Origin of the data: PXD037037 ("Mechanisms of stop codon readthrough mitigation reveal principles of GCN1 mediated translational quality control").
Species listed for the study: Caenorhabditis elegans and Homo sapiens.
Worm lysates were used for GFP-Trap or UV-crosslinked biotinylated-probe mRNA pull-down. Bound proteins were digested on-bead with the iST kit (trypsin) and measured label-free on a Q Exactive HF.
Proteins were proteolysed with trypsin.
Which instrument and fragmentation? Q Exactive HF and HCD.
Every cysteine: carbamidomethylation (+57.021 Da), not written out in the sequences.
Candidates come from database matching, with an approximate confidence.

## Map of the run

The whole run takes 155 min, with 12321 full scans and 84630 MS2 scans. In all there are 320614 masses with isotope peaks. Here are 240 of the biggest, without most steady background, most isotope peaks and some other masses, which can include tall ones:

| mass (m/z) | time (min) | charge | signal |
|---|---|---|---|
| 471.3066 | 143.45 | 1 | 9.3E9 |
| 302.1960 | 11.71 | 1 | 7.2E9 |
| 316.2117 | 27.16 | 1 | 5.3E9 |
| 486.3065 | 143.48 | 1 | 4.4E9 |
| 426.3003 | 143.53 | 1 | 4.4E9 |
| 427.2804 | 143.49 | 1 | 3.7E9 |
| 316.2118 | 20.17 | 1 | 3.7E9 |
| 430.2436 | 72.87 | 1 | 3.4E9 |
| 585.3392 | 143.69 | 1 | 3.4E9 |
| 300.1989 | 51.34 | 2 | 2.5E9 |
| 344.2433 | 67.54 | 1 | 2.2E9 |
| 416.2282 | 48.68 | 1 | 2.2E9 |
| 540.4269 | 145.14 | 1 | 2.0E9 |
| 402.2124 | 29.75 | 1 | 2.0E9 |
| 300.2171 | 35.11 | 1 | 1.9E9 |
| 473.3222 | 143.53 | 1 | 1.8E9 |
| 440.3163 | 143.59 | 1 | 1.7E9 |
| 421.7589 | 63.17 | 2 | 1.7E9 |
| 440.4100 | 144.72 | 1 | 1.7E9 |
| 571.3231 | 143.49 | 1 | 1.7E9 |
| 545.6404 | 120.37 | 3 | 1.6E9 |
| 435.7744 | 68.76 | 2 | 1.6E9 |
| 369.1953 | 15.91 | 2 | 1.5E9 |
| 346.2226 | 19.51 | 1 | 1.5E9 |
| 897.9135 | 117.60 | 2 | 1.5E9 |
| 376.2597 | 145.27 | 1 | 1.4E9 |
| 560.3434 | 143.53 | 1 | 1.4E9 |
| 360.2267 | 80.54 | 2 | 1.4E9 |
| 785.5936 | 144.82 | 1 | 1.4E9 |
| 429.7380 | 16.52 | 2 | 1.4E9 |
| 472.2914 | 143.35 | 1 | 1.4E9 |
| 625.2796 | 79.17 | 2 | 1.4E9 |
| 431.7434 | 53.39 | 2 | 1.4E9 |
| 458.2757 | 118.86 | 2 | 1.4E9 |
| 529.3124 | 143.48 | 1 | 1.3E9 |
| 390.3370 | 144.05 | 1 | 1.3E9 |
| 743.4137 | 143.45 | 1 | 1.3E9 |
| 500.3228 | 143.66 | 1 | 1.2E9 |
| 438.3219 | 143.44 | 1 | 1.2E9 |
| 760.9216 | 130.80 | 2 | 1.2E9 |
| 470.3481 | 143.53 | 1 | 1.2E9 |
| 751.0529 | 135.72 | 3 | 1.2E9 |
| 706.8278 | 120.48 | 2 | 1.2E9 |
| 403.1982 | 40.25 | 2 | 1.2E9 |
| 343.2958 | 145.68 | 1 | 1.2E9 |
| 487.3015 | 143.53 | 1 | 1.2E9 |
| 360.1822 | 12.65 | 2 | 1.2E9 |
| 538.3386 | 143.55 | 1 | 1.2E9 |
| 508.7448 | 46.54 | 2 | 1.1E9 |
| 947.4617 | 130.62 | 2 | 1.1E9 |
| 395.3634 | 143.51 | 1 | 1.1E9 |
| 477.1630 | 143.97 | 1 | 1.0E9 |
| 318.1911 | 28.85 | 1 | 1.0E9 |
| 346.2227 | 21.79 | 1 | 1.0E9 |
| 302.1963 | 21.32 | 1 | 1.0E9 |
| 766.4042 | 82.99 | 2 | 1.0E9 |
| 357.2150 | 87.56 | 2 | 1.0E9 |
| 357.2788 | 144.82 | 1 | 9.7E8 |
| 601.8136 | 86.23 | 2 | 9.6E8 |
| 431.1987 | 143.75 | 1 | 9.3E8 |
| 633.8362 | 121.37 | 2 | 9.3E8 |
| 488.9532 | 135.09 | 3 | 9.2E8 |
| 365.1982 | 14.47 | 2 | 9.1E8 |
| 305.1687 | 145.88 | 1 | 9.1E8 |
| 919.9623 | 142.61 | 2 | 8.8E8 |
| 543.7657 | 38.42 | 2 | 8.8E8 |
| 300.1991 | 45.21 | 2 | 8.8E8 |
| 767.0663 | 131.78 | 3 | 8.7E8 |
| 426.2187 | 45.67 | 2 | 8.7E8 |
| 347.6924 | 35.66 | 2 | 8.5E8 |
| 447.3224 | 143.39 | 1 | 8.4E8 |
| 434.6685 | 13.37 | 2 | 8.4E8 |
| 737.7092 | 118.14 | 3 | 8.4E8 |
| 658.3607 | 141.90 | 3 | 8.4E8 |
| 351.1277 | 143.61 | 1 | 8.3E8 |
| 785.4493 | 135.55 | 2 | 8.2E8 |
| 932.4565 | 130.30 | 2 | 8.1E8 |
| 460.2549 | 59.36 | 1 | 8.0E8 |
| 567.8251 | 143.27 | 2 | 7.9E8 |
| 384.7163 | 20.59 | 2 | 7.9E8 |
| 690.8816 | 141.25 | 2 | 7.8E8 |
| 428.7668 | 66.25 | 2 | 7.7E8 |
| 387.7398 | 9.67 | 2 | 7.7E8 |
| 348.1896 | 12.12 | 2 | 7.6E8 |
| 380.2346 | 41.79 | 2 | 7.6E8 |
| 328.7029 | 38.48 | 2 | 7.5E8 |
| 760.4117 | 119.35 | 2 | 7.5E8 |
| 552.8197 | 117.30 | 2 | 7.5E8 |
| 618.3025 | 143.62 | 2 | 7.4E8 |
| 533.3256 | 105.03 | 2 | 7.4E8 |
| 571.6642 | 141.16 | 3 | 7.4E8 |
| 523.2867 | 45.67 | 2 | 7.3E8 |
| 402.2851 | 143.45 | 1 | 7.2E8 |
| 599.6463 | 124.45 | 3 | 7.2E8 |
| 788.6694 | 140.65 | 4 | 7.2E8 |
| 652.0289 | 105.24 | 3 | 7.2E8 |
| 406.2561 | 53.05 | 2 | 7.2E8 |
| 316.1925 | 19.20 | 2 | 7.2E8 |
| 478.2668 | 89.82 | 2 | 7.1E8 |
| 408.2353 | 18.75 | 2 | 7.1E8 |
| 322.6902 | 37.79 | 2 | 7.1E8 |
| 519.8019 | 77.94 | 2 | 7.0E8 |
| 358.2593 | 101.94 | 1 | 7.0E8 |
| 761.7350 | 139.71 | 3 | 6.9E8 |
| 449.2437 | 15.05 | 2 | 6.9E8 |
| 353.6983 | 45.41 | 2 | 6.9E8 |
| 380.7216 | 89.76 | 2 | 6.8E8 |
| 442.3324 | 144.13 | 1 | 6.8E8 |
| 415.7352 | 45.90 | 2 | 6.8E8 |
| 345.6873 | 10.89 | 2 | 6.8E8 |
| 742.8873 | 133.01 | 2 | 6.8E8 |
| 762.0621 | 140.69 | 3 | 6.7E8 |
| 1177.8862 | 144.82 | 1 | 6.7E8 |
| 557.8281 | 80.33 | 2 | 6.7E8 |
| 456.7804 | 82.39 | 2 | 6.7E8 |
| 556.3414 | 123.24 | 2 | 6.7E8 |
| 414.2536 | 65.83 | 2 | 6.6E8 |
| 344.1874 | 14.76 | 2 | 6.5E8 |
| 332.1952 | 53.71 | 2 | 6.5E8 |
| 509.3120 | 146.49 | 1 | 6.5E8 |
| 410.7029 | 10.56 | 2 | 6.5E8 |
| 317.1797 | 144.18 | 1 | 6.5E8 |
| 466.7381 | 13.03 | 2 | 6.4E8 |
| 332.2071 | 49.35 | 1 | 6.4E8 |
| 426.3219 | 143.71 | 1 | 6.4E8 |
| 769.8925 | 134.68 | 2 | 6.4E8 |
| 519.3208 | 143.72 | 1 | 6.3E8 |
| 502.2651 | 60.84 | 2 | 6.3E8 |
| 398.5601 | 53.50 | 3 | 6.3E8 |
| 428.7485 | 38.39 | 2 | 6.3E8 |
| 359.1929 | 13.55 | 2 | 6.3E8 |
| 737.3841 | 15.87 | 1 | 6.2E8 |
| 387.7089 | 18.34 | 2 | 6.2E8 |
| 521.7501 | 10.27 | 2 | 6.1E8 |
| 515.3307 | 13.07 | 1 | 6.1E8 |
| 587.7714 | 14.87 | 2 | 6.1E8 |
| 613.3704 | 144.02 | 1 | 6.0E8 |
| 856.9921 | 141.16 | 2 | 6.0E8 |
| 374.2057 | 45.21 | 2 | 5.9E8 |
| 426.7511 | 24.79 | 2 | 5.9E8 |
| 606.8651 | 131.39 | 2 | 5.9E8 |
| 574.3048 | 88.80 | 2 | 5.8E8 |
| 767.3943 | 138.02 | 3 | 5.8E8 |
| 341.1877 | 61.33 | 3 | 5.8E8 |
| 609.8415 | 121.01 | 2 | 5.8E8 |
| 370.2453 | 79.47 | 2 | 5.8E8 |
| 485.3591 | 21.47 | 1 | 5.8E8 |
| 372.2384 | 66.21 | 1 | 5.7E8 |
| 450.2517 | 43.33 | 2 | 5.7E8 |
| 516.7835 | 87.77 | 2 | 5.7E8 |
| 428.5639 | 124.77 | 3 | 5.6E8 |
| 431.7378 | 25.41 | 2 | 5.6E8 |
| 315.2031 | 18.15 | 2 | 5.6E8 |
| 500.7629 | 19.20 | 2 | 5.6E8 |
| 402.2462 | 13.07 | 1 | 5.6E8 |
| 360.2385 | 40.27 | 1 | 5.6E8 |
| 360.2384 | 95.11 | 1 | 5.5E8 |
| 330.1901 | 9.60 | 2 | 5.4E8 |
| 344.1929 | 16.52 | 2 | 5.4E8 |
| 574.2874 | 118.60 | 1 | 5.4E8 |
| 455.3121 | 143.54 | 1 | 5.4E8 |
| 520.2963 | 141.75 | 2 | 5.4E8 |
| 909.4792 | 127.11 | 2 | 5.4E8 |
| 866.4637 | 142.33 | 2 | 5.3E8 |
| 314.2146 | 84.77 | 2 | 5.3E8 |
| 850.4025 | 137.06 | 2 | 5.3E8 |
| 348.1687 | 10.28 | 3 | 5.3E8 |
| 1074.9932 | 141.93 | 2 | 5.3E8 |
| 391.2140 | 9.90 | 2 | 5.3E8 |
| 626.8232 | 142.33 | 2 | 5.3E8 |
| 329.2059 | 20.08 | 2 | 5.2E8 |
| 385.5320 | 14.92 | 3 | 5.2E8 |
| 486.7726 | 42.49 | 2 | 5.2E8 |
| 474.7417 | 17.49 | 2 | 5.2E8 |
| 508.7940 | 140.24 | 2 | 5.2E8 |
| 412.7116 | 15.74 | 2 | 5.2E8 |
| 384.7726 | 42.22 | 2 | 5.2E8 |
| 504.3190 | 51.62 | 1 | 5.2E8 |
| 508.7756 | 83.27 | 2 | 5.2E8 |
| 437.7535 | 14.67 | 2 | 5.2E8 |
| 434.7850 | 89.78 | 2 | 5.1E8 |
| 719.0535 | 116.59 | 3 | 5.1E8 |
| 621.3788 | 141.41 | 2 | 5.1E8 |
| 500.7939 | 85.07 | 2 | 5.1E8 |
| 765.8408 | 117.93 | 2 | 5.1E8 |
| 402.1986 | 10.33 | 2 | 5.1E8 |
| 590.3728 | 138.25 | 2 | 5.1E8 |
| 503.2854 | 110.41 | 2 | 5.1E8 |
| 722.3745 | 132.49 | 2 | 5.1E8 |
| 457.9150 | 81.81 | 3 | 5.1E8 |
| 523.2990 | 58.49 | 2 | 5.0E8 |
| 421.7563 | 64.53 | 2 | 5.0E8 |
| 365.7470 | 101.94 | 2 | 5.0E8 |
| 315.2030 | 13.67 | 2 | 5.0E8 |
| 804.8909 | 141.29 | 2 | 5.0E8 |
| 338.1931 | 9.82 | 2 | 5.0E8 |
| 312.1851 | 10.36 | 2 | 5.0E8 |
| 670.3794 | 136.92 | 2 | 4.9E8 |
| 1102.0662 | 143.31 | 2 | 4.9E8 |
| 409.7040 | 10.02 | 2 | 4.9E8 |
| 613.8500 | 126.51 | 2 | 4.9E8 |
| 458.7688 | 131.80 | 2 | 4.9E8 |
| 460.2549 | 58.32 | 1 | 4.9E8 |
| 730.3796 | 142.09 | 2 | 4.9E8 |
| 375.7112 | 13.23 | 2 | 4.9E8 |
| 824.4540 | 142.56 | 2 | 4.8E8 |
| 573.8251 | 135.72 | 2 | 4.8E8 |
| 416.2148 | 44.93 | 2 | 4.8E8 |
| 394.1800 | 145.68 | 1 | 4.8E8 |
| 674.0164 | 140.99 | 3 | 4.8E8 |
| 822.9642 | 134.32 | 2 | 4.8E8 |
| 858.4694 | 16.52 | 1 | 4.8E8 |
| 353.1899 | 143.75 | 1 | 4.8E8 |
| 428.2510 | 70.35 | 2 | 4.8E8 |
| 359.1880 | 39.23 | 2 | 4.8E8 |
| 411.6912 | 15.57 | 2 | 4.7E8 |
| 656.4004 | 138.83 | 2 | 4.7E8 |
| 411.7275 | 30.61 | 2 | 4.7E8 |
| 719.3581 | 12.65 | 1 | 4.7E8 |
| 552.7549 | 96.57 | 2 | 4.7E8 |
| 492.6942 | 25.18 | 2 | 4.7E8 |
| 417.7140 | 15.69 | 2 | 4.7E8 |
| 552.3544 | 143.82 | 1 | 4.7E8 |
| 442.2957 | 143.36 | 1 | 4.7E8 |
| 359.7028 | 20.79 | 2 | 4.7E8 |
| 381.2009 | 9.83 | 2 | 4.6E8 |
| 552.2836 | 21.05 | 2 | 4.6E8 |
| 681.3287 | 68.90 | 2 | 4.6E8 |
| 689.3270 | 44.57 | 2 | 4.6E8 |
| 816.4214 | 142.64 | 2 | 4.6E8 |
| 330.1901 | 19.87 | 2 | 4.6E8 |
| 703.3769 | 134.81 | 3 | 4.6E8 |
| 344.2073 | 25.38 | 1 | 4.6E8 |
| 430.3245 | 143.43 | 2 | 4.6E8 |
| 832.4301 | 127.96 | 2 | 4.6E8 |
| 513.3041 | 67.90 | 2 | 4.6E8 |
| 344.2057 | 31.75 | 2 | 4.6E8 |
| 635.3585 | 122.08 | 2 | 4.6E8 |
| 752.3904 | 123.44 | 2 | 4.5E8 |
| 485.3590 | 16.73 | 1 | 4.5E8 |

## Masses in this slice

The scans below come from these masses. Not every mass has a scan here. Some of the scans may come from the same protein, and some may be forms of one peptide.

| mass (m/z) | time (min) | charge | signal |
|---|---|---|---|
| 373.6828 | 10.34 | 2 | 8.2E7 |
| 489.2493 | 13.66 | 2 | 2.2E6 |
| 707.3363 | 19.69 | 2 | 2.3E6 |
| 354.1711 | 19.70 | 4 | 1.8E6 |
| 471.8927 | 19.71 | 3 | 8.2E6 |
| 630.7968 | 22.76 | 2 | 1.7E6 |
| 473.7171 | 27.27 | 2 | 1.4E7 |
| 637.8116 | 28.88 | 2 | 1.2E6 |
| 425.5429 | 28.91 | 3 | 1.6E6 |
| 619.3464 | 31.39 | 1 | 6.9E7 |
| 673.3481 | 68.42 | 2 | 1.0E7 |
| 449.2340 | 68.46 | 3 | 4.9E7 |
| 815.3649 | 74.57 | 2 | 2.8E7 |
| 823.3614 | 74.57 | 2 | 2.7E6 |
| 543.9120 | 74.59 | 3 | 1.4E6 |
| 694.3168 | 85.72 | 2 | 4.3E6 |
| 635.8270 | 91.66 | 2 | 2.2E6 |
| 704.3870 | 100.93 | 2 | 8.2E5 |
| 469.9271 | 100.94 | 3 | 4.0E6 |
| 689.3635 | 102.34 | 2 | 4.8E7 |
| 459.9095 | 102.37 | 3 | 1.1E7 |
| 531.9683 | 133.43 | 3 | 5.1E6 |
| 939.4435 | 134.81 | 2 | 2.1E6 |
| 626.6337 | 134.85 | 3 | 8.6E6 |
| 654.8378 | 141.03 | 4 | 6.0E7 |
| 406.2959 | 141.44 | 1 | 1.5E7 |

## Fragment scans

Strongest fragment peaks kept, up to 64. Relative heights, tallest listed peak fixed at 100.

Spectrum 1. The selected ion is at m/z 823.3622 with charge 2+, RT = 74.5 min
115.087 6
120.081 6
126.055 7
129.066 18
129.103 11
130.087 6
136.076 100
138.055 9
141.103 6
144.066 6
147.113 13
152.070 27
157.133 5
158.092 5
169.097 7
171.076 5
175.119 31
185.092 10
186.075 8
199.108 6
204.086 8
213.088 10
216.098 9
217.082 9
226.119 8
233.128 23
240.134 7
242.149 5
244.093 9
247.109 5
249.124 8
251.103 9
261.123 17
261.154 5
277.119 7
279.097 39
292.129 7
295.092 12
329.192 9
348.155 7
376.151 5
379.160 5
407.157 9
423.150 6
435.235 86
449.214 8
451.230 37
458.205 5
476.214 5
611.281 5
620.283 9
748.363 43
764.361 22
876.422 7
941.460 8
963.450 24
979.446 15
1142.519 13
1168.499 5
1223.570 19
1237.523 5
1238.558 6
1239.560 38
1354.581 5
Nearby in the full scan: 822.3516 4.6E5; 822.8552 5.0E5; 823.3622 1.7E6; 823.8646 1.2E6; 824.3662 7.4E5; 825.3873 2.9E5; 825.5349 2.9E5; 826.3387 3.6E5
Top hit: GAYDP(ox)YSQPTDPYR (very low); alternatively GAYDPYSQPTDP(ox)YR (very low)
The site of the modification is ambiguous.
Protein: RRM domain-containing protein (hrpf-1, Q9BIB7), if the peptide is right
Explained peaks, taking the likeliest candidate:
| m/z | ion |
|---|---|
| 136.076 | imm Y |
| 435.235 | y3 |
| 748.363 | y6 |
| 279.097 | internal YD |
| 1239.560 | y10 |
| 175.119 | y1 |
| 963.450 | y8 |
| 233.128 | internal PY-CO |
| 129.066 | b2 |
| 261.123 | internal PY |
| 213.088 | internal DP |
| 185.092 | internal DP-CO |
| 217.082 | internal TD |
| 407.157 | b4 |
| 620.283 | y10^2 |
| 216.098 | internal SQ |
| 251.103 | internal YS |
| 249.124 | internal P(ox)Y-CO |
| 226.119 | internal QP |
| 292.129 | b3 |
| 876.422 | y7 |
| 277.119 | internal P(ox)Y |
| 199.108 | internal PT |
| 611.281 | y10-H2O^2 |
| 476.214 | internal YSQP |
| 1354.581 | y11 |
| 376.151 | internal DPY |
| 158.092 | y1-NH3 |
| 379.160 | a4 |

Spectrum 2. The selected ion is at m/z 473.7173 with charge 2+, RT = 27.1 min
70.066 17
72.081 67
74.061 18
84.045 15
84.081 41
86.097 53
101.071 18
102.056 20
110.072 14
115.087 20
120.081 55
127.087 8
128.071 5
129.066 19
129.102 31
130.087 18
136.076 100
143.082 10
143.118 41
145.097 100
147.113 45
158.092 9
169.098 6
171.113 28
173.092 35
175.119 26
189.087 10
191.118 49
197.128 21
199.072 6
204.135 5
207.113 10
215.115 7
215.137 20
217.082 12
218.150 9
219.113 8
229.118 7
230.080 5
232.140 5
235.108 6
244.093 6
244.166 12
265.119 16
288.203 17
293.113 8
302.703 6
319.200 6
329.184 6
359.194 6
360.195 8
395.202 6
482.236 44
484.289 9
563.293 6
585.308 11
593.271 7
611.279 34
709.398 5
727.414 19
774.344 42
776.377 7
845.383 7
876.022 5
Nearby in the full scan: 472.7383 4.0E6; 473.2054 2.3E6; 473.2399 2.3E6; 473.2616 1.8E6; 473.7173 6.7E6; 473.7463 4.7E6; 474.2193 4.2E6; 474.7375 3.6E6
Top hit: TAYESYGR (very high)
Protein: RRM domain-containing protein (hrpf-1, Q9BIB7)
Explained peaks:
| m/z | ion |
|---|---|
| 136.076 | imm Y |
| 145.097 | a2 |
| 482.236 | y4 |
| 774.344 | y6 |
| 173.092 | b2 |
| 611.279 | y5 |
| 175.119 | y1 |
| 102.056 | imm E |
| 74.061 | a1 |
| 84.045 | imm E-H2O |
| 158.092 | y1-NH3 |
| 845.383 | y7 |
| 593.271 | y5-H2O |
| 215.115 | y2-NH3 |
| 395.202 | y3 |
| 232.140 | y2 |

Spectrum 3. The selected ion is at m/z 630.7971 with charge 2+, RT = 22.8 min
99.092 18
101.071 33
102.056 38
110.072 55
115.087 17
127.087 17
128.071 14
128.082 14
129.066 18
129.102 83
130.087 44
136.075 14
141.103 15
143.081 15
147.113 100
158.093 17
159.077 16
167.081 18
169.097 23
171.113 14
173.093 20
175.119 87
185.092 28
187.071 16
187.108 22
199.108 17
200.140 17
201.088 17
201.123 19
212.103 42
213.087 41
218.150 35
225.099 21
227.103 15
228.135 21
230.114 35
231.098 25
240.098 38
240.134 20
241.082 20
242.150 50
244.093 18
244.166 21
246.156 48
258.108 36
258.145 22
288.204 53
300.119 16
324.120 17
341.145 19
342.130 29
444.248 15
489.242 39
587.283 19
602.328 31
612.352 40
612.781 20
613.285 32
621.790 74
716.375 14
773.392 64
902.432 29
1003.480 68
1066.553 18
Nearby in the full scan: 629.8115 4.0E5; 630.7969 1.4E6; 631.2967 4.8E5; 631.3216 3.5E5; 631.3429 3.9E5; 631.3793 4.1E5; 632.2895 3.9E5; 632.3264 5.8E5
Top hit: QETEGNINEAR (very high)
Protein: Retinoblastoma-like protein homolog lin-35 (lin-35, G5EDT1)
Explained peaks:
| m/z | ion |
|---|---|
| 175.119 | y1 |
| 621.790 | prec-H2O^2 |
| 1003.480 | y9 |
| 773.392 | y7 |
| 246.156 | y2 |
| 489.242 | y4 |
| 102.056 | imm E |
| 240.098 | b2-H2O |
| 258.108 | b2 |
| 230.114 | a2 |
| 101.071 | a1 |
| 602.328 | y5 |
| 902.432 | y8 |
| 342.130 | b3-NH3 |
| 241.082 | b2-NH3 |
| 341.145 | b3-H2O |
| 158.093 | y1-NH3 |
| 716.375 | y6 |

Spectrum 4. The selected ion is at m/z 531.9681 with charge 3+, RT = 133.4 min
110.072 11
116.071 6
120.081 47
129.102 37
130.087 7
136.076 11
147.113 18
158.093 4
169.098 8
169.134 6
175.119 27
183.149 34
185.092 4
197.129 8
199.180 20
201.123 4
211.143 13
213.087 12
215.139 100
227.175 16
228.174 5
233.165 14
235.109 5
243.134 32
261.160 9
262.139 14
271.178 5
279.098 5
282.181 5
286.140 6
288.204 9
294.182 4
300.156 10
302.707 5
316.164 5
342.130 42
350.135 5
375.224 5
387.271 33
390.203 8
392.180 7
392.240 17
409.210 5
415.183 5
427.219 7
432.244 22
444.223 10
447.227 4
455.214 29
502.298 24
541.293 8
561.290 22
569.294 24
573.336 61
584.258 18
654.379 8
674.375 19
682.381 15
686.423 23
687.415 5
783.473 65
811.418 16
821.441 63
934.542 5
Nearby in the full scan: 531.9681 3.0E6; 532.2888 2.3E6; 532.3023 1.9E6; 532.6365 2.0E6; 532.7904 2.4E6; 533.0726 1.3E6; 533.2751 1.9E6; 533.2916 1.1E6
Top hit: KVPDEIEPLADVLR (very high)
Protein: Disease resistance R13L4/SHOC-2-like LRR domain-containing protein (CELE_ZK546.2, Q23526)
Explained peaks:
| m/z | ion |
|---|---|
| 783.473 | y7 |
| 573.336 | y5 |
| 342.130 | internal PDE |
| 387.271 | y3 |
| 455.214 | internal PDEI |
| 175.119 | y1 |
| 502.298 | y4 |
| 569.294 | b5 |
| 686.423 | y6 |
| 584.258 | internal PDEIE |
| 392.240 | y7^2 |
| 811.418 | b7 |
| 682.381 | b6 |
| 211.143 | b2-NH3 |
| 300.156 | internal LAD |
| 288.204 | y2 |
| 654.379 | a6 |
| 286.140 | internal ADV |
| 271.178 | y2-NH3 |
| 228.174 | b2 |
| 282.181 | internal PLA |
| 158.093 | y1-NH3 |

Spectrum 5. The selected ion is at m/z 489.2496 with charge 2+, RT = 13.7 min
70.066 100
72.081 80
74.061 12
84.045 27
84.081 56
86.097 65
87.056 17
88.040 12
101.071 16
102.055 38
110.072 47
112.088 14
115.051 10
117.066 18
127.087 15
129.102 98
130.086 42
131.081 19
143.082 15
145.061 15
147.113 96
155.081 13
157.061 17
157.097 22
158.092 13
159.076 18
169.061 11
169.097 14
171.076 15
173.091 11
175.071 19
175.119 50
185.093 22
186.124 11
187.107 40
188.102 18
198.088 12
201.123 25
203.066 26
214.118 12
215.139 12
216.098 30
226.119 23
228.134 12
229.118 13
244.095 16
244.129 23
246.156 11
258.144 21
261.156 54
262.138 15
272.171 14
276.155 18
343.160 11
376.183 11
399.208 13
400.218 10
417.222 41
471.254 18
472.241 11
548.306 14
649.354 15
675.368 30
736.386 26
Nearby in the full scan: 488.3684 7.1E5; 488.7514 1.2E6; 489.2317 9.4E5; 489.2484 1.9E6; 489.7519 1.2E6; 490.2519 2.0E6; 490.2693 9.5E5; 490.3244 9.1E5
Top hit: SGPSTSTVNK (very high)
Protein: Disease resistance R13L4/SHOC-2-like LRR domain-containing protein (CELE_ZK546.2, Q23526)
Explained peaks:
| m/z | ion |
|---|---|
| 70.066 | imm P |
| 129.102 | y1-H2O |
| 147.113 | y1 |
| 72.081 | imm V |
| 84.081 | imm K-NH3 |
| 261.156 | y2 |
| 130.086 | y1-NH3 |
| 417.222 | y8^2 |
| 736.386 | y7 |
| 244.129 | y2-NH3 |
| 117.066 | a2 |
| 87.056 | imm N |
| 649.354 | y6 |
| 145.061 | b2 |
| 548.306 | y5 |
| 214.118 | a3 |
| 74.061 | imm T |
| 343.160 | internal GPST |

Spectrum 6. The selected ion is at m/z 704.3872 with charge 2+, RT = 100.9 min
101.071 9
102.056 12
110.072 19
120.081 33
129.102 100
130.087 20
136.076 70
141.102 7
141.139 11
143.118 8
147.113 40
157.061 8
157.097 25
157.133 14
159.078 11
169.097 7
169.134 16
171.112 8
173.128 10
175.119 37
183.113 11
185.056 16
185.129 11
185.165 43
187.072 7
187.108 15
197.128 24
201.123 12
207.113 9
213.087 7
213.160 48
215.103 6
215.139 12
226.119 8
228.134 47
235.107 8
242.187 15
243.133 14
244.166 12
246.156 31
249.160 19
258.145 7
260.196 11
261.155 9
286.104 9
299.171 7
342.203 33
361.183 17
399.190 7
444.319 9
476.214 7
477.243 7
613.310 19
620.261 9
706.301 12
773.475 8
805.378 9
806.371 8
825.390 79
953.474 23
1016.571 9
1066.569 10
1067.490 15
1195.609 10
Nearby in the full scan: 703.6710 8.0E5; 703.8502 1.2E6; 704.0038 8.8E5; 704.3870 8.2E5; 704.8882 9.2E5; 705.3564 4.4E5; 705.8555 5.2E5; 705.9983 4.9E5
Top hit: VLELKPDFYGAR (very high)
Protein: J domain-containing protein (dnj-7, P91189)
Explained peaks:
| m/z | ion |
|---|---|
| 825.390 | y7 |
| 136.076 | imm Y |
| 213.160 | b2 |
| 185.165 | a2 |
| 175.119 | y1 |
| 342.203 | b3 |
| 120.081 | imm F |
| 246.156 | y2 |
| 613.310 | y5 |
| 102.056 | imm E |
| 1066.569 | y9 |
| 1195.609 | y10 |
| 477.243 | y8^2 |

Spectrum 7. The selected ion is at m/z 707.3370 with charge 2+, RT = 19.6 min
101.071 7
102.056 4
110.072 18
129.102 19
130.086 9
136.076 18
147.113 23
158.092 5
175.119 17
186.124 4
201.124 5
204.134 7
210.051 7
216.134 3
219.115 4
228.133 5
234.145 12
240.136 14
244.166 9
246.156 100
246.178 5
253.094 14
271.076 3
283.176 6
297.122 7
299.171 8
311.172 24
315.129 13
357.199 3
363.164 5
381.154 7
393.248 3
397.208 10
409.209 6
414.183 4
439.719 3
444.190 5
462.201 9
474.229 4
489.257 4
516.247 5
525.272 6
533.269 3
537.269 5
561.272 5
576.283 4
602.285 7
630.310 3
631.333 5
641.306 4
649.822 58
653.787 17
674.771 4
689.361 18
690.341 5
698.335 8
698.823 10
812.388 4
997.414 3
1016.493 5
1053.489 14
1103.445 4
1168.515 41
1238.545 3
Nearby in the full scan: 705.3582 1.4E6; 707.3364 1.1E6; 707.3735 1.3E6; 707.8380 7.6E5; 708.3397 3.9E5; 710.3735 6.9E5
Top hit: DHQFQRPSGDAR (very high)
Protein: RRM domain-containing protein (hrpf-1, Q9BIB7)
Explained peaks:
| m/z | ion |
|---|---|
| 246.156 | y2 |
| 649.822 | y11^2 |
| 1168.515 | b10 |
| 110.072 | imm H |
| 175.119 | y1 |
| 1053.489 | b9 |
| 253.094 | b2 |
| 698.823 | prec-NH3^2 |
| 698.335 | prec-H2O^2 |
| 602.285 | y6 |
| 381.154 | b3 |
| 101.071 | imm Q |
| 1016.493 | y9-NH3 |
| 158.092 | y1-NH3 |
| 641.306 | y11-NH3^2 |
| 812.388 | b6 |

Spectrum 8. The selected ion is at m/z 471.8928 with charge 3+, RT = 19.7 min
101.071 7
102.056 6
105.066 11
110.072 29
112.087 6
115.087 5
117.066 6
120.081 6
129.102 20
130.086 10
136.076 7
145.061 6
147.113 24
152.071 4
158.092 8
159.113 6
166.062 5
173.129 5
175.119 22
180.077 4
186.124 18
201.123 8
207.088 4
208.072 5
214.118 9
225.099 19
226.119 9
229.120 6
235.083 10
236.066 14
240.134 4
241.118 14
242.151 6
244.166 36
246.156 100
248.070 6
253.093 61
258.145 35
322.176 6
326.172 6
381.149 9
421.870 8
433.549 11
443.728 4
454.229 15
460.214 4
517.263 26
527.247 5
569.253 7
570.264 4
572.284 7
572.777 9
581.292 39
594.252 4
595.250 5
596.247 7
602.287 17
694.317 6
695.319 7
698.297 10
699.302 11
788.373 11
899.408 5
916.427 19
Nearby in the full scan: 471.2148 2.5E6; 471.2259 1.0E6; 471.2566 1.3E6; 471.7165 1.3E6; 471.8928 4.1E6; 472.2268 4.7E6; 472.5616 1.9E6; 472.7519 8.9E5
The same neutral mass as scan 7, in a different charge state and at about the same time. Recurring here: that scan's b2, b3, y1, y2 and y6.
Top hit: DHQFQRPSGDAR (very high)
Protein: RRM domain-containing protein (hrpf-1, Q9BIB7)
Explained peaks:
| m/z | ion |
|---|---|
| 246.156 | y2 |
| 253.093 | b2 |
| 581.292 | y10^2 |
| 110.072 | imm H |
| 517.263 | y9^2 |
| 175.119 | y1 |
| 225.099 | a2 |
| 602.287 | y6 |
| 433.549 | y11^3 |
| 235.083 | b2-H2O |
| 572.777 | y10-NH3^2 |
| 381.149 | b3 |
| 158.092 | y1-NH3 |
| 101.071 | imm Q |
| 572.284 | y10-H2O^2 |
| 145.061 | internal SG |
| 120.081 | imm F |
| 112.087 | imm R-NH3 |
| 117.066 | internal SG-CO |
| 527.247 | b9^2 |
| 443.728 | y8^2 |

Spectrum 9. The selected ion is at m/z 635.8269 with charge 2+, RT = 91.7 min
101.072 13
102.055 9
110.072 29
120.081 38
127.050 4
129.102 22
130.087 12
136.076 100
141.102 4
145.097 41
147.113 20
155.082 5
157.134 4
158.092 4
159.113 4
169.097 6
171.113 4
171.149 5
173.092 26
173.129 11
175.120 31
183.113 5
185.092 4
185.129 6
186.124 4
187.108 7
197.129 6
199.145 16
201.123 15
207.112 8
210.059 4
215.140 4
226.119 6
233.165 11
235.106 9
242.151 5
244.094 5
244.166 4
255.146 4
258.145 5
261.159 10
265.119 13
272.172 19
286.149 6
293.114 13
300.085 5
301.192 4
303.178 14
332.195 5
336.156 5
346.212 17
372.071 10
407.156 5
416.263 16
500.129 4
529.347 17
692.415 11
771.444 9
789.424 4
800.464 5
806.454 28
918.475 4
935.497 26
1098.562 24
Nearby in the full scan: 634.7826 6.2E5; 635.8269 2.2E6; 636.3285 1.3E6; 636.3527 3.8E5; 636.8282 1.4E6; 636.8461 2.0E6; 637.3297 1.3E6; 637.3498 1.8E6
Top hit: TAYENYLLQR (very high)
Protein: Retinoblastoma-like protein homolog lin-35 (lin-35, G5EDT1)
Explained peaks:
| m/z | ion |
|---|---|
| 136.076 | imm Y |
| 145.097 | a2 |
| 175.120 | y1 |
| 806.454 | y6 |
| 935.497 | y7 |
| 173.092 | b2 |
| 1098.562 | y8 |
| 529.347 | y4 |
| 416.263 | y3 |
| 303.178 | y2 |
| 101.072 | imm Q |
| 293.114 | internal YE |
| 265.119 | internal YE-CO |
| 692.415 | y5 |
| 102.055 | imm E |
| 286.149 | y2-NH3 |
| 336.156 | b3 |
| 407.156 | internal YEN |
| 244.094 | internal EN |
| 242.151 | internal LQ |
| 155.082 | b2-H2O |
| 918.475 | y7-NH3 |
| 158.092 | y1-NH3 |
| 789.424 | y6-NH3 |

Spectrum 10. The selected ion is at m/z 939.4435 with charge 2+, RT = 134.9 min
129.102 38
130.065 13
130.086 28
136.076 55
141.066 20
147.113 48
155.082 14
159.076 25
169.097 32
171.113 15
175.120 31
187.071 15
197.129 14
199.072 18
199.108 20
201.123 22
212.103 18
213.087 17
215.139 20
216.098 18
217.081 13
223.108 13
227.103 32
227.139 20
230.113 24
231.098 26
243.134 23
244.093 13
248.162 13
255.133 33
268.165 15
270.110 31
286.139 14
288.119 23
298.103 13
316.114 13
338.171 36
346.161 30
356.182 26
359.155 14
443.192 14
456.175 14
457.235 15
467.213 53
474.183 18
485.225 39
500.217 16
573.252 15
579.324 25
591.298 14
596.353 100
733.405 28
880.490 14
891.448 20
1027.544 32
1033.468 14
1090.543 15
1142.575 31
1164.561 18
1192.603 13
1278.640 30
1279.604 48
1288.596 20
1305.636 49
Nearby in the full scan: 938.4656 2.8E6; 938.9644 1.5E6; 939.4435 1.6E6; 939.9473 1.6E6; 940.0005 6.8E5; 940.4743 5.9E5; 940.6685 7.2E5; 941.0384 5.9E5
Top hit: ASEADVYDFFHPIRPN (very high)
Protein: RRM domain-containing protein (hrpf-1, Q9BIB7)
Explained peaks:
| m/z | ion |
|---|---|
| 596.353 | y5 |
| 136.076 | imm Y |
| 1305.636 | y10 |
| 1027.544 | y8 |
| 270.110 | b3-H2O |
| 1142.575 | y9 |
| 733.405 | y6 |
| 579.324 | y5-NH3 |
| 159.076 | b2 |
| 230.113 | y2 |
| 288.119 | b3 |
| 141.066 | b2-H2O |
| 474.183 | b5 |
| 212.103 | y2-H2O |
| 213.087 | y2-NH3 |
| 573.252 | b6 |
| 456.175 | b5-H2O |
| 286.139 | internal ADV |
| 359.155 | b4 |
| 316.114 | internal EAD |
| 298.103 | internal EAD-H2O |

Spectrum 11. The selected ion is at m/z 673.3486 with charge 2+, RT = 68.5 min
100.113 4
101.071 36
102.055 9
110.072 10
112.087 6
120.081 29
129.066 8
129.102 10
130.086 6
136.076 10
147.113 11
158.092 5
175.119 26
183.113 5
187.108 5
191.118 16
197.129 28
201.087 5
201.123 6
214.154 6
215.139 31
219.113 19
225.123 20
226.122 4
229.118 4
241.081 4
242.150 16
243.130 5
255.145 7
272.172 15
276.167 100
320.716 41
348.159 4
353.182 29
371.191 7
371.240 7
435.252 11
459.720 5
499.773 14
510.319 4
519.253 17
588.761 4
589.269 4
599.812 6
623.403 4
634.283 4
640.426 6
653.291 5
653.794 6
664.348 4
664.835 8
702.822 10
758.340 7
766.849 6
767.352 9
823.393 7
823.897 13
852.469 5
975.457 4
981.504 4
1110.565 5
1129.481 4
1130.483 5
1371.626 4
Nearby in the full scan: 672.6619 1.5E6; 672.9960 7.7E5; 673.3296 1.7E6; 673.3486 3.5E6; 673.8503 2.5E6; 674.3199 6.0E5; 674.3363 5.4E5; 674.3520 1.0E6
Top hit: FAEENDLRVPR (very high)
Protein: RRM domain-containing protein (hrpf-1, Q9BIB7)
Explained peaks:
| m/z | ion |
|---|---|
| 320.716 | y5^2 |
| 120.081 | imm F |
| 175.119 | y1 |
| 219.113 | b2 |
| 191.118 | a2 |
| 272.172 | y2 |
| 499.773 | y8^2 |
| 435.252 | y7^2 |
| 102.055 | imm E |
| 664.835 | prec-NH3^2 |
| 255.145 | y2-NH3 |
| 371.240 | y3 |
| 599.812 | y10^2 |
| 112.087 | imm R-NH3 |
| 640.426 | y5 |
| 1110.565 | y9-NH3 |
| 852.469 | y7-NH3 |
| 158.092 | y1-NH3 |
| 348.159 | b3 |
| 975.457 | b8 |
| 510.319 | y4-NH3 |
| 623.403 | y5-NH3 |
| 664.348 | prec-H2O^2 |
| 981.504 | y8-NH3 |

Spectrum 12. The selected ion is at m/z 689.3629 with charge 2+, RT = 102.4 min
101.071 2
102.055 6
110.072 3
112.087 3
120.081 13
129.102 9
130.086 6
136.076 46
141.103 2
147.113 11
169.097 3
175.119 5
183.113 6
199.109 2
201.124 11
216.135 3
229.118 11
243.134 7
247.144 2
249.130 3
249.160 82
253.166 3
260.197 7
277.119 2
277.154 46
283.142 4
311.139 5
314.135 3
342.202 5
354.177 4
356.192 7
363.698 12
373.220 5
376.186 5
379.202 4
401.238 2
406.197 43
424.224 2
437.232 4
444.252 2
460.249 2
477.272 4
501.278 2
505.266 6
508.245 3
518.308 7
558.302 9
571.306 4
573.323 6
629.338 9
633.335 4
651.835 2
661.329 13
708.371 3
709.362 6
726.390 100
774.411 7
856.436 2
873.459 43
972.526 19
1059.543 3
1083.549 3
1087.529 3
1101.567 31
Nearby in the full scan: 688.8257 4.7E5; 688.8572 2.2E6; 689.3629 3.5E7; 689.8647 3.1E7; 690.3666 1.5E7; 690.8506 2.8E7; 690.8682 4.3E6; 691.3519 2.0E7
Top hit: YIEVFPAGGAPTR (very high)
Protein: RRM domain-containing protein (hrpf-1, Q9BIB7)
Explained peaks:
| m/z | ion |
|---|---|
| 726.390 | y8 |
| 249.160 | a2 |
| 277.154 | b2 |
| 136.076 | imm Y |
| 873.459 | y9 |
| 406.197 | b3 |
| 1101.567 | y11 |
| 972.526 | y10 |
| 120.081 | imm F |
| 363.698 | y8^2 |
| 229.118 | internal EV |
| 201.124 | internal EV-CO |
| 629.338 | y7 |
| 558.302 | y6 |
| 356.192 | y3-NH3 |
| 243.134 | internal IE |
| 505.266 | b4 |
| 709.362 | y8-NH3 |
| 102.055 | imm E |
| 376.186 | internal EVF |
| 175.119 | y1 |
| 373.220 | y3 |
| 342.202 | internal IEV |
| 437.232 | y9^2 |
| 354.177 | internal PAGGA |
| 283.142 | internal PAGG |
| 477.272 | a4 |
| 169.097 | internal PA |
| 112.087 | imm R-NH3 |
| 1083.549 | y11-H2O |
| 141.103 | internal PA-CO |
| 444.252 | y4 |
| 199.109 | internal PT |
| 247.144 | internal VF |
| 856.436 | y9-NH3 |
| 501.278 | y5 |

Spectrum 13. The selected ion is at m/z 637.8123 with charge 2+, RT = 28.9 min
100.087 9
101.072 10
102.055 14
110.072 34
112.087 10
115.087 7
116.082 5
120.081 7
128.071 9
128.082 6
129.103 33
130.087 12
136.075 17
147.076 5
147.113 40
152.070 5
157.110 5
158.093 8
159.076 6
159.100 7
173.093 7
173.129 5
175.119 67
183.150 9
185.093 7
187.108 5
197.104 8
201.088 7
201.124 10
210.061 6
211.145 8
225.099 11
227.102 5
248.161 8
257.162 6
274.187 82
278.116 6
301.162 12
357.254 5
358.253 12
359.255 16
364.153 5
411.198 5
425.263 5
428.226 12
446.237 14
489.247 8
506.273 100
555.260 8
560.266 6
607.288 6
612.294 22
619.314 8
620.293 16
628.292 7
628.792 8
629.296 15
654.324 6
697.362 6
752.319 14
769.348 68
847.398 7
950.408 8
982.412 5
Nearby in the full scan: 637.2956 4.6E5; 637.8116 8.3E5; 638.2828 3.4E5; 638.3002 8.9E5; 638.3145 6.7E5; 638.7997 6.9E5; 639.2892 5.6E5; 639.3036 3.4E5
Top hit: RAAEPEDPYAR (high)
Protein: RRM domain-containing protein (hrpf-1, Q9BIB7)
Explained peaks:
| m/z | ion |
|---|---|
| 506.273 | y4 |
| 769.348 | b7 |
| 175.119 | y1 |
| 136.075 | imm Y |
| 629.296 | prec-NH3^2 |
| 752.319 | b7-NH3 |
| 102.055 | imm E |
| 428.226 | b4 |
| 112.087 | imm R-NH3 |
| 158.093 | y1-NH3 |
| 489.247 | y4-NH3 |
| 847.398 | y7 |
| 654.324 | b6 |
| 411.198 | b4-NH3 |
| 157.110 | y1-H2O |

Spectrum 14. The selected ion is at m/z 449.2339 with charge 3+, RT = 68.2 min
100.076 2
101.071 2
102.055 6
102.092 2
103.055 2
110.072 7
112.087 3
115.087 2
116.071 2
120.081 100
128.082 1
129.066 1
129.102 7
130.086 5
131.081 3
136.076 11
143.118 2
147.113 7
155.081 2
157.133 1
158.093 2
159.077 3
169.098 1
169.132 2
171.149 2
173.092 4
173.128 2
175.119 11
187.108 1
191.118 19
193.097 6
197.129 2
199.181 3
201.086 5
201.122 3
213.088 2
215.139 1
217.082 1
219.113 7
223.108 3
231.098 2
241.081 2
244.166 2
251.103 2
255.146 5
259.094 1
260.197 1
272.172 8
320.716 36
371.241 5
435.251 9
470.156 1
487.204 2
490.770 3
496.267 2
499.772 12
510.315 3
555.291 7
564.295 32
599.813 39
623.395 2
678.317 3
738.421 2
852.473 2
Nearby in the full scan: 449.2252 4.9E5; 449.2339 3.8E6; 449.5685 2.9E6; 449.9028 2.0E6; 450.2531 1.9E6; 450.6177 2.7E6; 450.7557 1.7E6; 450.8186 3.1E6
The same neutral mass as scan 11, in a different charge state and at about the same time. Recurring here: scan 11's b2, y1, y2, y3, y5^2, y7^2, y8^2 and y10^2.
Top hit: FAEENDLRVPR (very high)
Protein: RRM domain-containing protein (hrpf-1, Q9BIB7)
Explained peaks:
| m/z | ion |
|---|---|
| 120.081 | imm F |
| 599.813 | y10^2 |
| 320.716 | y5^2 |
| 564.295 | y9^2 |
| 191.118 | a2 |
| 499.772 | y8^2 |
| 175.119 | y1 |
| 435.251 | y7^2 |
| 272.172 | y2 |
| 555.291 | y9-H2O^2 |
| 219.113 | b2 |
| 102.055 | imm E |
| 201.086 | internal AE |
| 371.241 | y3 |
| 255.146 | y2-NH3 |
| 173.092 | internal AE-CO |
| 510.315 | y4-NH3 |
| 112.087 | imm R-NH3 |
| 490.770 | y8-H2O^2 |
| 241.081 | internal EE-H2O |
| 852.473 | y7-NH3 |
| 623.395 | y5-NH3 |
| 169.132 | internal VP-CO |
| 158.093 | y1-NH3 |
| 197.129 | internal VP |
| 231.098 | internal EE-CO |
| 738.421 | y6-NH3 |
| 259.094 | internal EE |

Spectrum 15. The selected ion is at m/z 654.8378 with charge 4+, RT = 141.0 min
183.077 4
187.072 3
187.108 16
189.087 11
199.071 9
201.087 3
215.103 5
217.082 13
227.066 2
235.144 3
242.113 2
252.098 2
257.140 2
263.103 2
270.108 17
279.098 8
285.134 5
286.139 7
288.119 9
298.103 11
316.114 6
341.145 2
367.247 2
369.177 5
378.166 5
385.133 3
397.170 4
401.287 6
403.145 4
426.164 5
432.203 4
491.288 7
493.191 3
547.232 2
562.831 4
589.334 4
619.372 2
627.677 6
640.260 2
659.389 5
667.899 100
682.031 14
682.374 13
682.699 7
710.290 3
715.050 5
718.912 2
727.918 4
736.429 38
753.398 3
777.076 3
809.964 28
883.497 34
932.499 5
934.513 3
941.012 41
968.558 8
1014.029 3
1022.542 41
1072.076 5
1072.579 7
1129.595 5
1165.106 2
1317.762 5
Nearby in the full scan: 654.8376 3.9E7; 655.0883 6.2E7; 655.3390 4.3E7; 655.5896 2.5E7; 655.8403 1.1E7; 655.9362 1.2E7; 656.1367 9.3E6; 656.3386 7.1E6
Top hit: ASEADVYDFFHPIRPNQVELLR (very high)
Protein: RRM domain-containing protein (hrpf-1, Q9BIB7)
Explained peaks:
| m/z | ion |
|---|---|
| 667.899 | y11^2 |
| 1022.542 | y16^2 |
| 941.012 | y15^2 |
| 736.429 | y12^2 |
| 883.497 | y14^2 |
| 809.964 | y13^2 |
| 270.108 | b3-H2O |
| 187.108 | internal DV-CO |
| 682.031 | y16^3 |
| 217.082 | internal SE |
| 298.103 | internal EAD-H2O |
| 189.087 | internal SE-CO |
| 199.071 | internal SE-H2O |
| 288.119 | b3 |
| 968.558 | y8 |
| 279.098 | internal YD |
| 286.139 | internal ADV |
| 1072.579 | y17^2 isotope |
| 491.288 | y12^3 |
| 401.287 | y3 |
| 316.114 | internal EAD |
| 627.677 | y15^3 |
| 215.103 | internal DV |
| 1317.762 | y11-NH3 |
| 659.389 | y11-NH3^2 |
| 378.166 | internal DVY |
| 285.134 | internal FH |
| 1129.595 | y18^2 |
| 715.050 | y17^3 |
| 932.499 | y15-NH3^2 |
| 1072.076 | y17^2 |
| 426.164 | internal YDF |
| 183.077 | internal EA-H2O |
| 562.831 | y9^2 |
| 432.203 | internal FFH |
| 727.918 | y12-NH3^2 |
| 589.334 | y14^3 |
| 403.145 | internal SEAD |
| 1014.029 | y16-NH3^2 |
| 493.191 | internal DVYD |
| 187.072 | internal AD |
| 777.076 | y19^3 |
| 753.398 | y18^3 |
| 201.087 | internal EA |
| 619.372 | y10^2 |
| 257.140 | internal FH-CO |
| 367.247 | internal PIR |
| 263.103 | internal DF |
| 547.232 | internal DFFH |
| 341.145 | b4-H2O |
| 1165.106 | y19^2 |

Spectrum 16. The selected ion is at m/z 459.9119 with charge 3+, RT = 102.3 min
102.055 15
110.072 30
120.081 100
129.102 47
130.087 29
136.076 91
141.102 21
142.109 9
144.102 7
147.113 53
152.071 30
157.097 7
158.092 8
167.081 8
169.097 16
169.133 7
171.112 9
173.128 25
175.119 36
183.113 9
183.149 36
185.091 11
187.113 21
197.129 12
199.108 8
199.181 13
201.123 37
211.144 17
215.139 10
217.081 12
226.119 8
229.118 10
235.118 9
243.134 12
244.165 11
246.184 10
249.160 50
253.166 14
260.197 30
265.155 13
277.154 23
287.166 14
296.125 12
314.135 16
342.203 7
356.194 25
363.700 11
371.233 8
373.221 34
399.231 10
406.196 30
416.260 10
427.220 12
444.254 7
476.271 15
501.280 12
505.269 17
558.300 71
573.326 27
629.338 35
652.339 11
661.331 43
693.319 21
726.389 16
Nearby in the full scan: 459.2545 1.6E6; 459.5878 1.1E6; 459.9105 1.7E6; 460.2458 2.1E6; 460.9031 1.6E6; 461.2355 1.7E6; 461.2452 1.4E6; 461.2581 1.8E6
The same neutral mass as scan 12, in a different charge state and at about the same time. Recurring here: that scan's y1, y3, y4, y5, y6, y7, y8 and y8^2.
Top hit: YIEVFPAGGAPTR (very high)
Protein: RRM domain-containing protein (hrpf-1, Q9BIB7)
Explained peaks:
| m/z | ion |
|---|---|
| 120.081 | imm F |
| 136.076 | imm Y |
| 558.300 | y6 |
| 249.160 | a2 |
| 201.123 | internal EV-CO |
| 175.119 | y1 |
| 629.338 | y7 |
| 373.221 | y3 |
| 406.196 | b3 |
| 356.194 | y3-NH3 |
| 277.154 | b2 |
| 141.102 | internal PA-CO |
| 187.113 | y3^2 |
| 505.269 | b4 |
| 169.097 | internal PA |
| 726.389 | y8 |
| 102.055 | imm E |
| 501.280 | y5 |
| 243.134 | internal IE |
| 363.700 | y8^2 |
| 652.339 | b5 |
| 215.139 | internal IE-CO |
| 229.118 | internal EV |
| 171.112 | internal PT-CO |
| 199.108 | internal PT |
| 158.092 | y1-NH3 |
| 226.119 | internal PAG |
| 444.254 | y4 |
| 342.203 | internal IEV |

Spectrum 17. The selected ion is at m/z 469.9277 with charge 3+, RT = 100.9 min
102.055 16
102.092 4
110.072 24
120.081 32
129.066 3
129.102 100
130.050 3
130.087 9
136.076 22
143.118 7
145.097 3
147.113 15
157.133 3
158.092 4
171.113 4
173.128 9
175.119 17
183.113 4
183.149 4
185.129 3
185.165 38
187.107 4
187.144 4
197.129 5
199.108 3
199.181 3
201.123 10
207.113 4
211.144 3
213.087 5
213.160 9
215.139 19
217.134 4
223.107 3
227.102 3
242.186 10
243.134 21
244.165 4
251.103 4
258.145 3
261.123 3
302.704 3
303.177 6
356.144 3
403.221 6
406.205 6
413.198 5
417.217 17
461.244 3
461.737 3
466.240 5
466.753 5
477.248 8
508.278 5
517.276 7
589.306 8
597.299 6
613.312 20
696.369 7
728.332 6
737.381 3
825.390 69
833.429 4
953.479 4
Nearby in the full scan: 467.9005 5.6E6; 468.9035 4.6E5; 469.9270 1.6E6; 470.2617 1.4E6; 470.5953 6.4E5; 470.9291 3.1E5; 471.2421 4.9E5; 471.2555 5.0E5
The same neutral mass as scan 6, in a different charge state and at about the same time. Shared peaks include scan 6's b2, y1, y5, y7 and y8^2.
Top hit: VLELKPDFYGAR (very high)
Protein: J domain-containing protein (dnj-7, P91189)
Explained peaks:
| m/z | ion |
|---|---|
| 825.390 | y7 |
| 185.165 | a2 |
| 120.081 | imm F |
| 136.076 | imm Y |
| 613.312 | y5 |
| 175.119 | y1 |
| 102.055 | imm E |
| 213.160 | b2 |
| 477.248 | y8^2 |
| 589.306 | y10-H2O^2 |
| 303.177 | y3 |
| 728.332 | y6 |
| 413.198 | y7^2 |
| 466.240 | y4 |
| 158.092 | y1-NH3 |
| 953.479 | y8 |

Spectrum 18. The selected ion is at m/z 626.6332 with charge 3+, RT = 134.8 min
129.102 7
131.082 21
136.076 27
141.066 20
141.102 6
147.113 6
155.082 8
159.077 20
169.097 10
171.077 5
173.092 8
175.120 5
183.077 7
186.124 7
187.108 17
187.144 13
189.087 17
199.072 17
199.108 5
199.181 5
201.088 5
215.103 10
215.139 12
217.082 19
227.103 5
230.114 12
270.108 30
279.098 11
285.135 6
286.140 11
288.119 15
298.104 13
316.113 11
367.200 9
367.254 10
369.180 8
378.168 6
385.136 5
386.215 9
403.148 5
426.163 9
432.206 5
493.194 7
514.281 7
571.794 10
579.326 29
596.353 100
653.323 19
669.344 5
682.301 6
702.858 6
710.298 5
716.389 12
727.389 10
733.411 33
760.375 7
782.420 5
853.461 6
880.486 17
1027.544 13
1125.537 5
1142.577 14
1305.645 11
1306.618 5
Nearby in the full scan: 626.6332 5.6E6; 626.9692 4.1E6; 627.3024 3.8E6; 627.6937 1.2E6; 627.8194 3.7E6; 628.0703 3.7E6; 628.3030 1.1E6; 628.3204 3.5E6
Same neutral mass as scan 10, at another charge and at about the same time. Recurring here: scan 10's b2, b3, y2, y5, y6, y8, y9 and y10.
Top hit: ASEADVYDFFHPIRPN (very high)
Protein: RRM domain-containing protein (hrpf-1, Q9BIB7)
Explained peaks:
| m/z | ion |
|---|---|
| 596.353 | y5 |
| 733.411 | y6 |
| 270.108 | b3-H2O |
| 579.326 | y5-NH3 |
| 136.076 | imm Y |
| 131.082 | a2 |
| 141.066 | b2-H2O |
| 159.077 | b2 |
| 653.323 | y10^2 |
| 217.082 | internal SE |
| 199.072 | internal SE-H2O |
| 880.486 | y7 |
| 189.087 | internal SE-CO |
| 187.108 | internal DV-CO |
| 288.119 | b3 |
| 1142.577 | y9 |
| 1027.544 | y8 |
| 298.104 | internal EAD-H2O |
| 230.114 | y2 |
| 716.389 | y6-NH3 |
| 1305.645 | y10 |
| 286.140 | internal ADV |
| 316.113 | internal EAD |
| 279.098 | internal YD |
| 571.794 | y9^2 |
| 215.103 | internal DV |
| 386.215 | y3 |
| 173.092 | internal EA-CO |
| 514.281 | y8^2 |
| 760.375 | y12^2 |
| 493.194 | internal DVYD |
| 183.077 | internal EA-H2O |
| 378.168 | internal DVY |
| 285.135 | internal FH |
| 702.858 | y11^2 |
| 201.088 | internal EA |
| 403.148 | internal SEAD |
| 432.206 | internal FFH |

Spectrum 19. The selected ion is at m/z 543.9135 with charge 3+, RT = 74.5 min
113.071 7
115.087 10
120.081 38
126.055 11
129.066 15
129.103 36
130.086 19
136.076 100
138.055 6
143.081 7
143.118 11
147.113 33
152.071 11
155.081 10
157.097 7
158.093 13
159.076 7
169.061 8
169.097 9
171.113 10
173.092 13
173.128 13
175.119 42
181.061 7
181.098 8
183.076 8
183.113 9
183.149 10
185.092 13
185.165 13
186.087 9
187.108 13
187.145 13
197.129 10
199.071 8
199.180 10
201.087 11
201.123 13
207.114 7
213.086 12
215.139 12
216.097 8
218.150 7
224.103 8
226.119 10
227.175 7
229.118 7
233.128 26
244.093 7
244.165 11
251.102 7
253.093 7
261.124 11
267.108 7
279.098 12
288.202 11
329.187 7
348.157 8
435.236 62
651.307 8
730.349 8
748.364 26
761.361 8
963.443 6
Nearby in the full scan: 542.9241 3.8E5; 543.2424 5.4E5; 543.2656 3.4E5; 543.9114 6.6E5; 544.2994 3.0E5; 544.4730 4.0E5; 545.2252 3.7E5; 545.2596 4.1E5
Top hit: GAYDPYSQPTDPYR (high)
Protein: RRM domain-containing protein (hrpf-1, Q9BIB7)
Explained peaks:
| m/z | ion |
|---|---|
| 136.076 | imm Y |
| 435.236 | y3 |
| 175.119 | y1 |
| 748.364 | y6 |
| 129.066 | b2 |
| 158.093 | y1-NH3 |
| 348.157 | internal PYS |
| 651.307 | y5 |
| 730.349 | y6-H2O |

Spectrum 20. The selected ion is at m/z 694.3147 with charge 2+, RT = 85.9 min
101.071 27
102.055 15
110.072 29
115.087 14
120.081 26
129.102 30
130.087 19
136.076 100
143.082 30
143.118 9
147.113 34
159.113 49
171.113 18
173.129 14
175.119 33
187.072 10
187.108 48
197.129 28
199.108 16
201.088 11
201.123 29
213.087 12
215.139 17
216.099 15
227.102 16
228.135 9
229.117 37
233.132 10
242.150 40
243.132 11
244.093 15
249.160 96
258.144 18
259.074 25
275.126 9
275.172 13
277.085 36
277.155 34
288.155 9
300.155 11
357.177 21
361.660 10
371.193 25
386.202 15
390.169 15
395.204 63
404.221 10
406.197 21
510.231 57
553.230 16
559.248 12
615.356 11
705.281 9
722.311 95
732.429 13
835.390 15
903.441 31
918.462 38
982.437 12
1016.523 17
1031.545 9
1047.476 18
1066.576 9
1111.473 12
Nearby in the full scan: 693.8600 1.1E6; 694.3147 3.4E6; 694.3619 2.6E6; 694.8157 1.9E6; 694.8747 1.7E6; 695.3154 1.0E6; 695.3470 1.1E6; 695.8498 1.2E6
Top hit: YIEM(ox)IPDN(deam)GRY (very high)
Protein: RRM domain-containing protein (hrpf-1, Q9BIB7)
Explained peaks:
| m/z | ion |
|---|---|
| 136.076 | imm Y |
| 249.160 | a2 |
| 722.311 | y6 |
| 395.204 | y3 |
| 510.231 | y4 |
| 277.155 | b2 |
| 406.197 | b3 |
| 1047.476 | y9-CH4SO |
| 553.230 | b4 |
| 102.055 | imm E |
| 835.390 | y7 |
| 390.169 | internal IEM(ox) |
| 1111.473 | y9 |
| 982.437 | y8 |
| 361.660 | y6^2 |
| 705.281 | y6-NH3 |

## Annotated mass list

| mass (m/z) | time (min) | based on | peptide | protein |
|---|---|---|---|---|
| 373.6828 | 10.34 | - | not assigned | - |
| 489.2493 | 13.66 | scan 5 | SGPSTSTVNK | Disease resistance R13L4/SHOC-2-like LRR domain-containing protein (Q23526) |
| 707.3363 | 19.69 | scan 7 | DHQFQRPSGDAR | hrpf-1 |
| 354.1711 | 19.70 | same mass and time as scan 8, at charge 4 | DHQFQRPSGDAR | hrpf-1 |
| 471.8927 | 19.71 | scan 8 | DHQFQRPSGDAR | hrpf-1 |
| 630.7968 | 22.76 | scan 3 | QETEGNINEAR | lin-35 |
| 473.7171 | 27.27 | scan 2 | TAYESYGR | hrpf-1 |
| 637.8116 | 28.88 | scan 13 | RAAEPEDPYAR | hrpf-1 |
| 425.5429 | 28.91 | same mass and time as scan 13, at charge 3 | RAAEPEDPYAR | hrpf-1 |
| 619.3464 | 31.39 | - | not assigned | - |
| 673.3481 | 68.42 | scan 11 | FAEENDLRVPR | hrpf-1 |
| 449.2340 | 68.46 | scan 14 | FAEENDLRVPR | hrpf-1 |
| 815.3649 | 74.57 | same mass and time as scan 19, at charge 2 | GAYDPYSQPTDPYR | hrpf-1 |
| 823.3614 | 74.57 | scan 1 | GAYDP(ox)YSQPTDPYR (only a guess) | hrpf-1, if the peptide is right |
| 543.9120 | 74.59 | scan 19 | GAYDPYSQPTDPYR | hrpf-1 |
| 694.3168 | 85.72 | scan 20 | YIEM(ox)IPDN(deam)GRY | hrpf-1 |
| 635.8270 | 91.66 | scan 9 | TAYENYLLQR | lin-35 |
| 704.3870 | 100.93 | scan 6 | VLELKPDFYGAR | dnj-7 |
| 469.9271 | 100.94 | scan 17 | VLELKPDFYGAR | dnj-7 |
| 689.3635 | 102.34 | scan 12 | YIEVFPAGGAPTR | hrpf-1 |
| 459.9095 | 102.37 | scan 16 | YIEVFPAGGAPTR | hrpf-1 |
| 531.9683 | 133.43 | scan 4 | KVPDEIEPLADVLR | Disease resistance R13L4/SHOC-2-like LRR domain-containing protein (Q23526) |
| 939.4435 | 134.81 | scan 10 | ASEADVYDFFHPIRPN | hrpf-1 |
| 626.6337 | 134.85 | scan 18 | ASEADVYDFFHPIRPN | hrpf-1 |
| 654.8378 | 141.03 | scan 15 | ASEADVYDFFHPIRPNQVELLR | hrpf-1 |
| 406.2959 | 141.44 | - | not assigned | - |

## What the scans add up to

- Scans 2, 7, 8, 10, 11, 12, 13, 14, 15, 16, 18, 19 and 20: 9 peptides of RRM domain-containing protein (hrpf-1, Q9BIB7). These scans cover residues 71-83, 206-216, 232-245, 252-262, 308-315, 482-515 and 539-549 of its 549 residues. Scan 1 may belong here too.
- Scans 3 and 9: 2 peptides of Retinoblastoma-like protein homolog lin-35 (lin-35, G5EDT1). These scans cover residues 76-86 and 394-403 of its 961 residues.
- Scans 4 and 5: 2 peptides of Disease resistance R13L4/SHOC-2-like LRR domain-containing protein (CELE_ZK546.2, Q23526). These scans cover residues 246-255 and 275-288 of its 485 residues.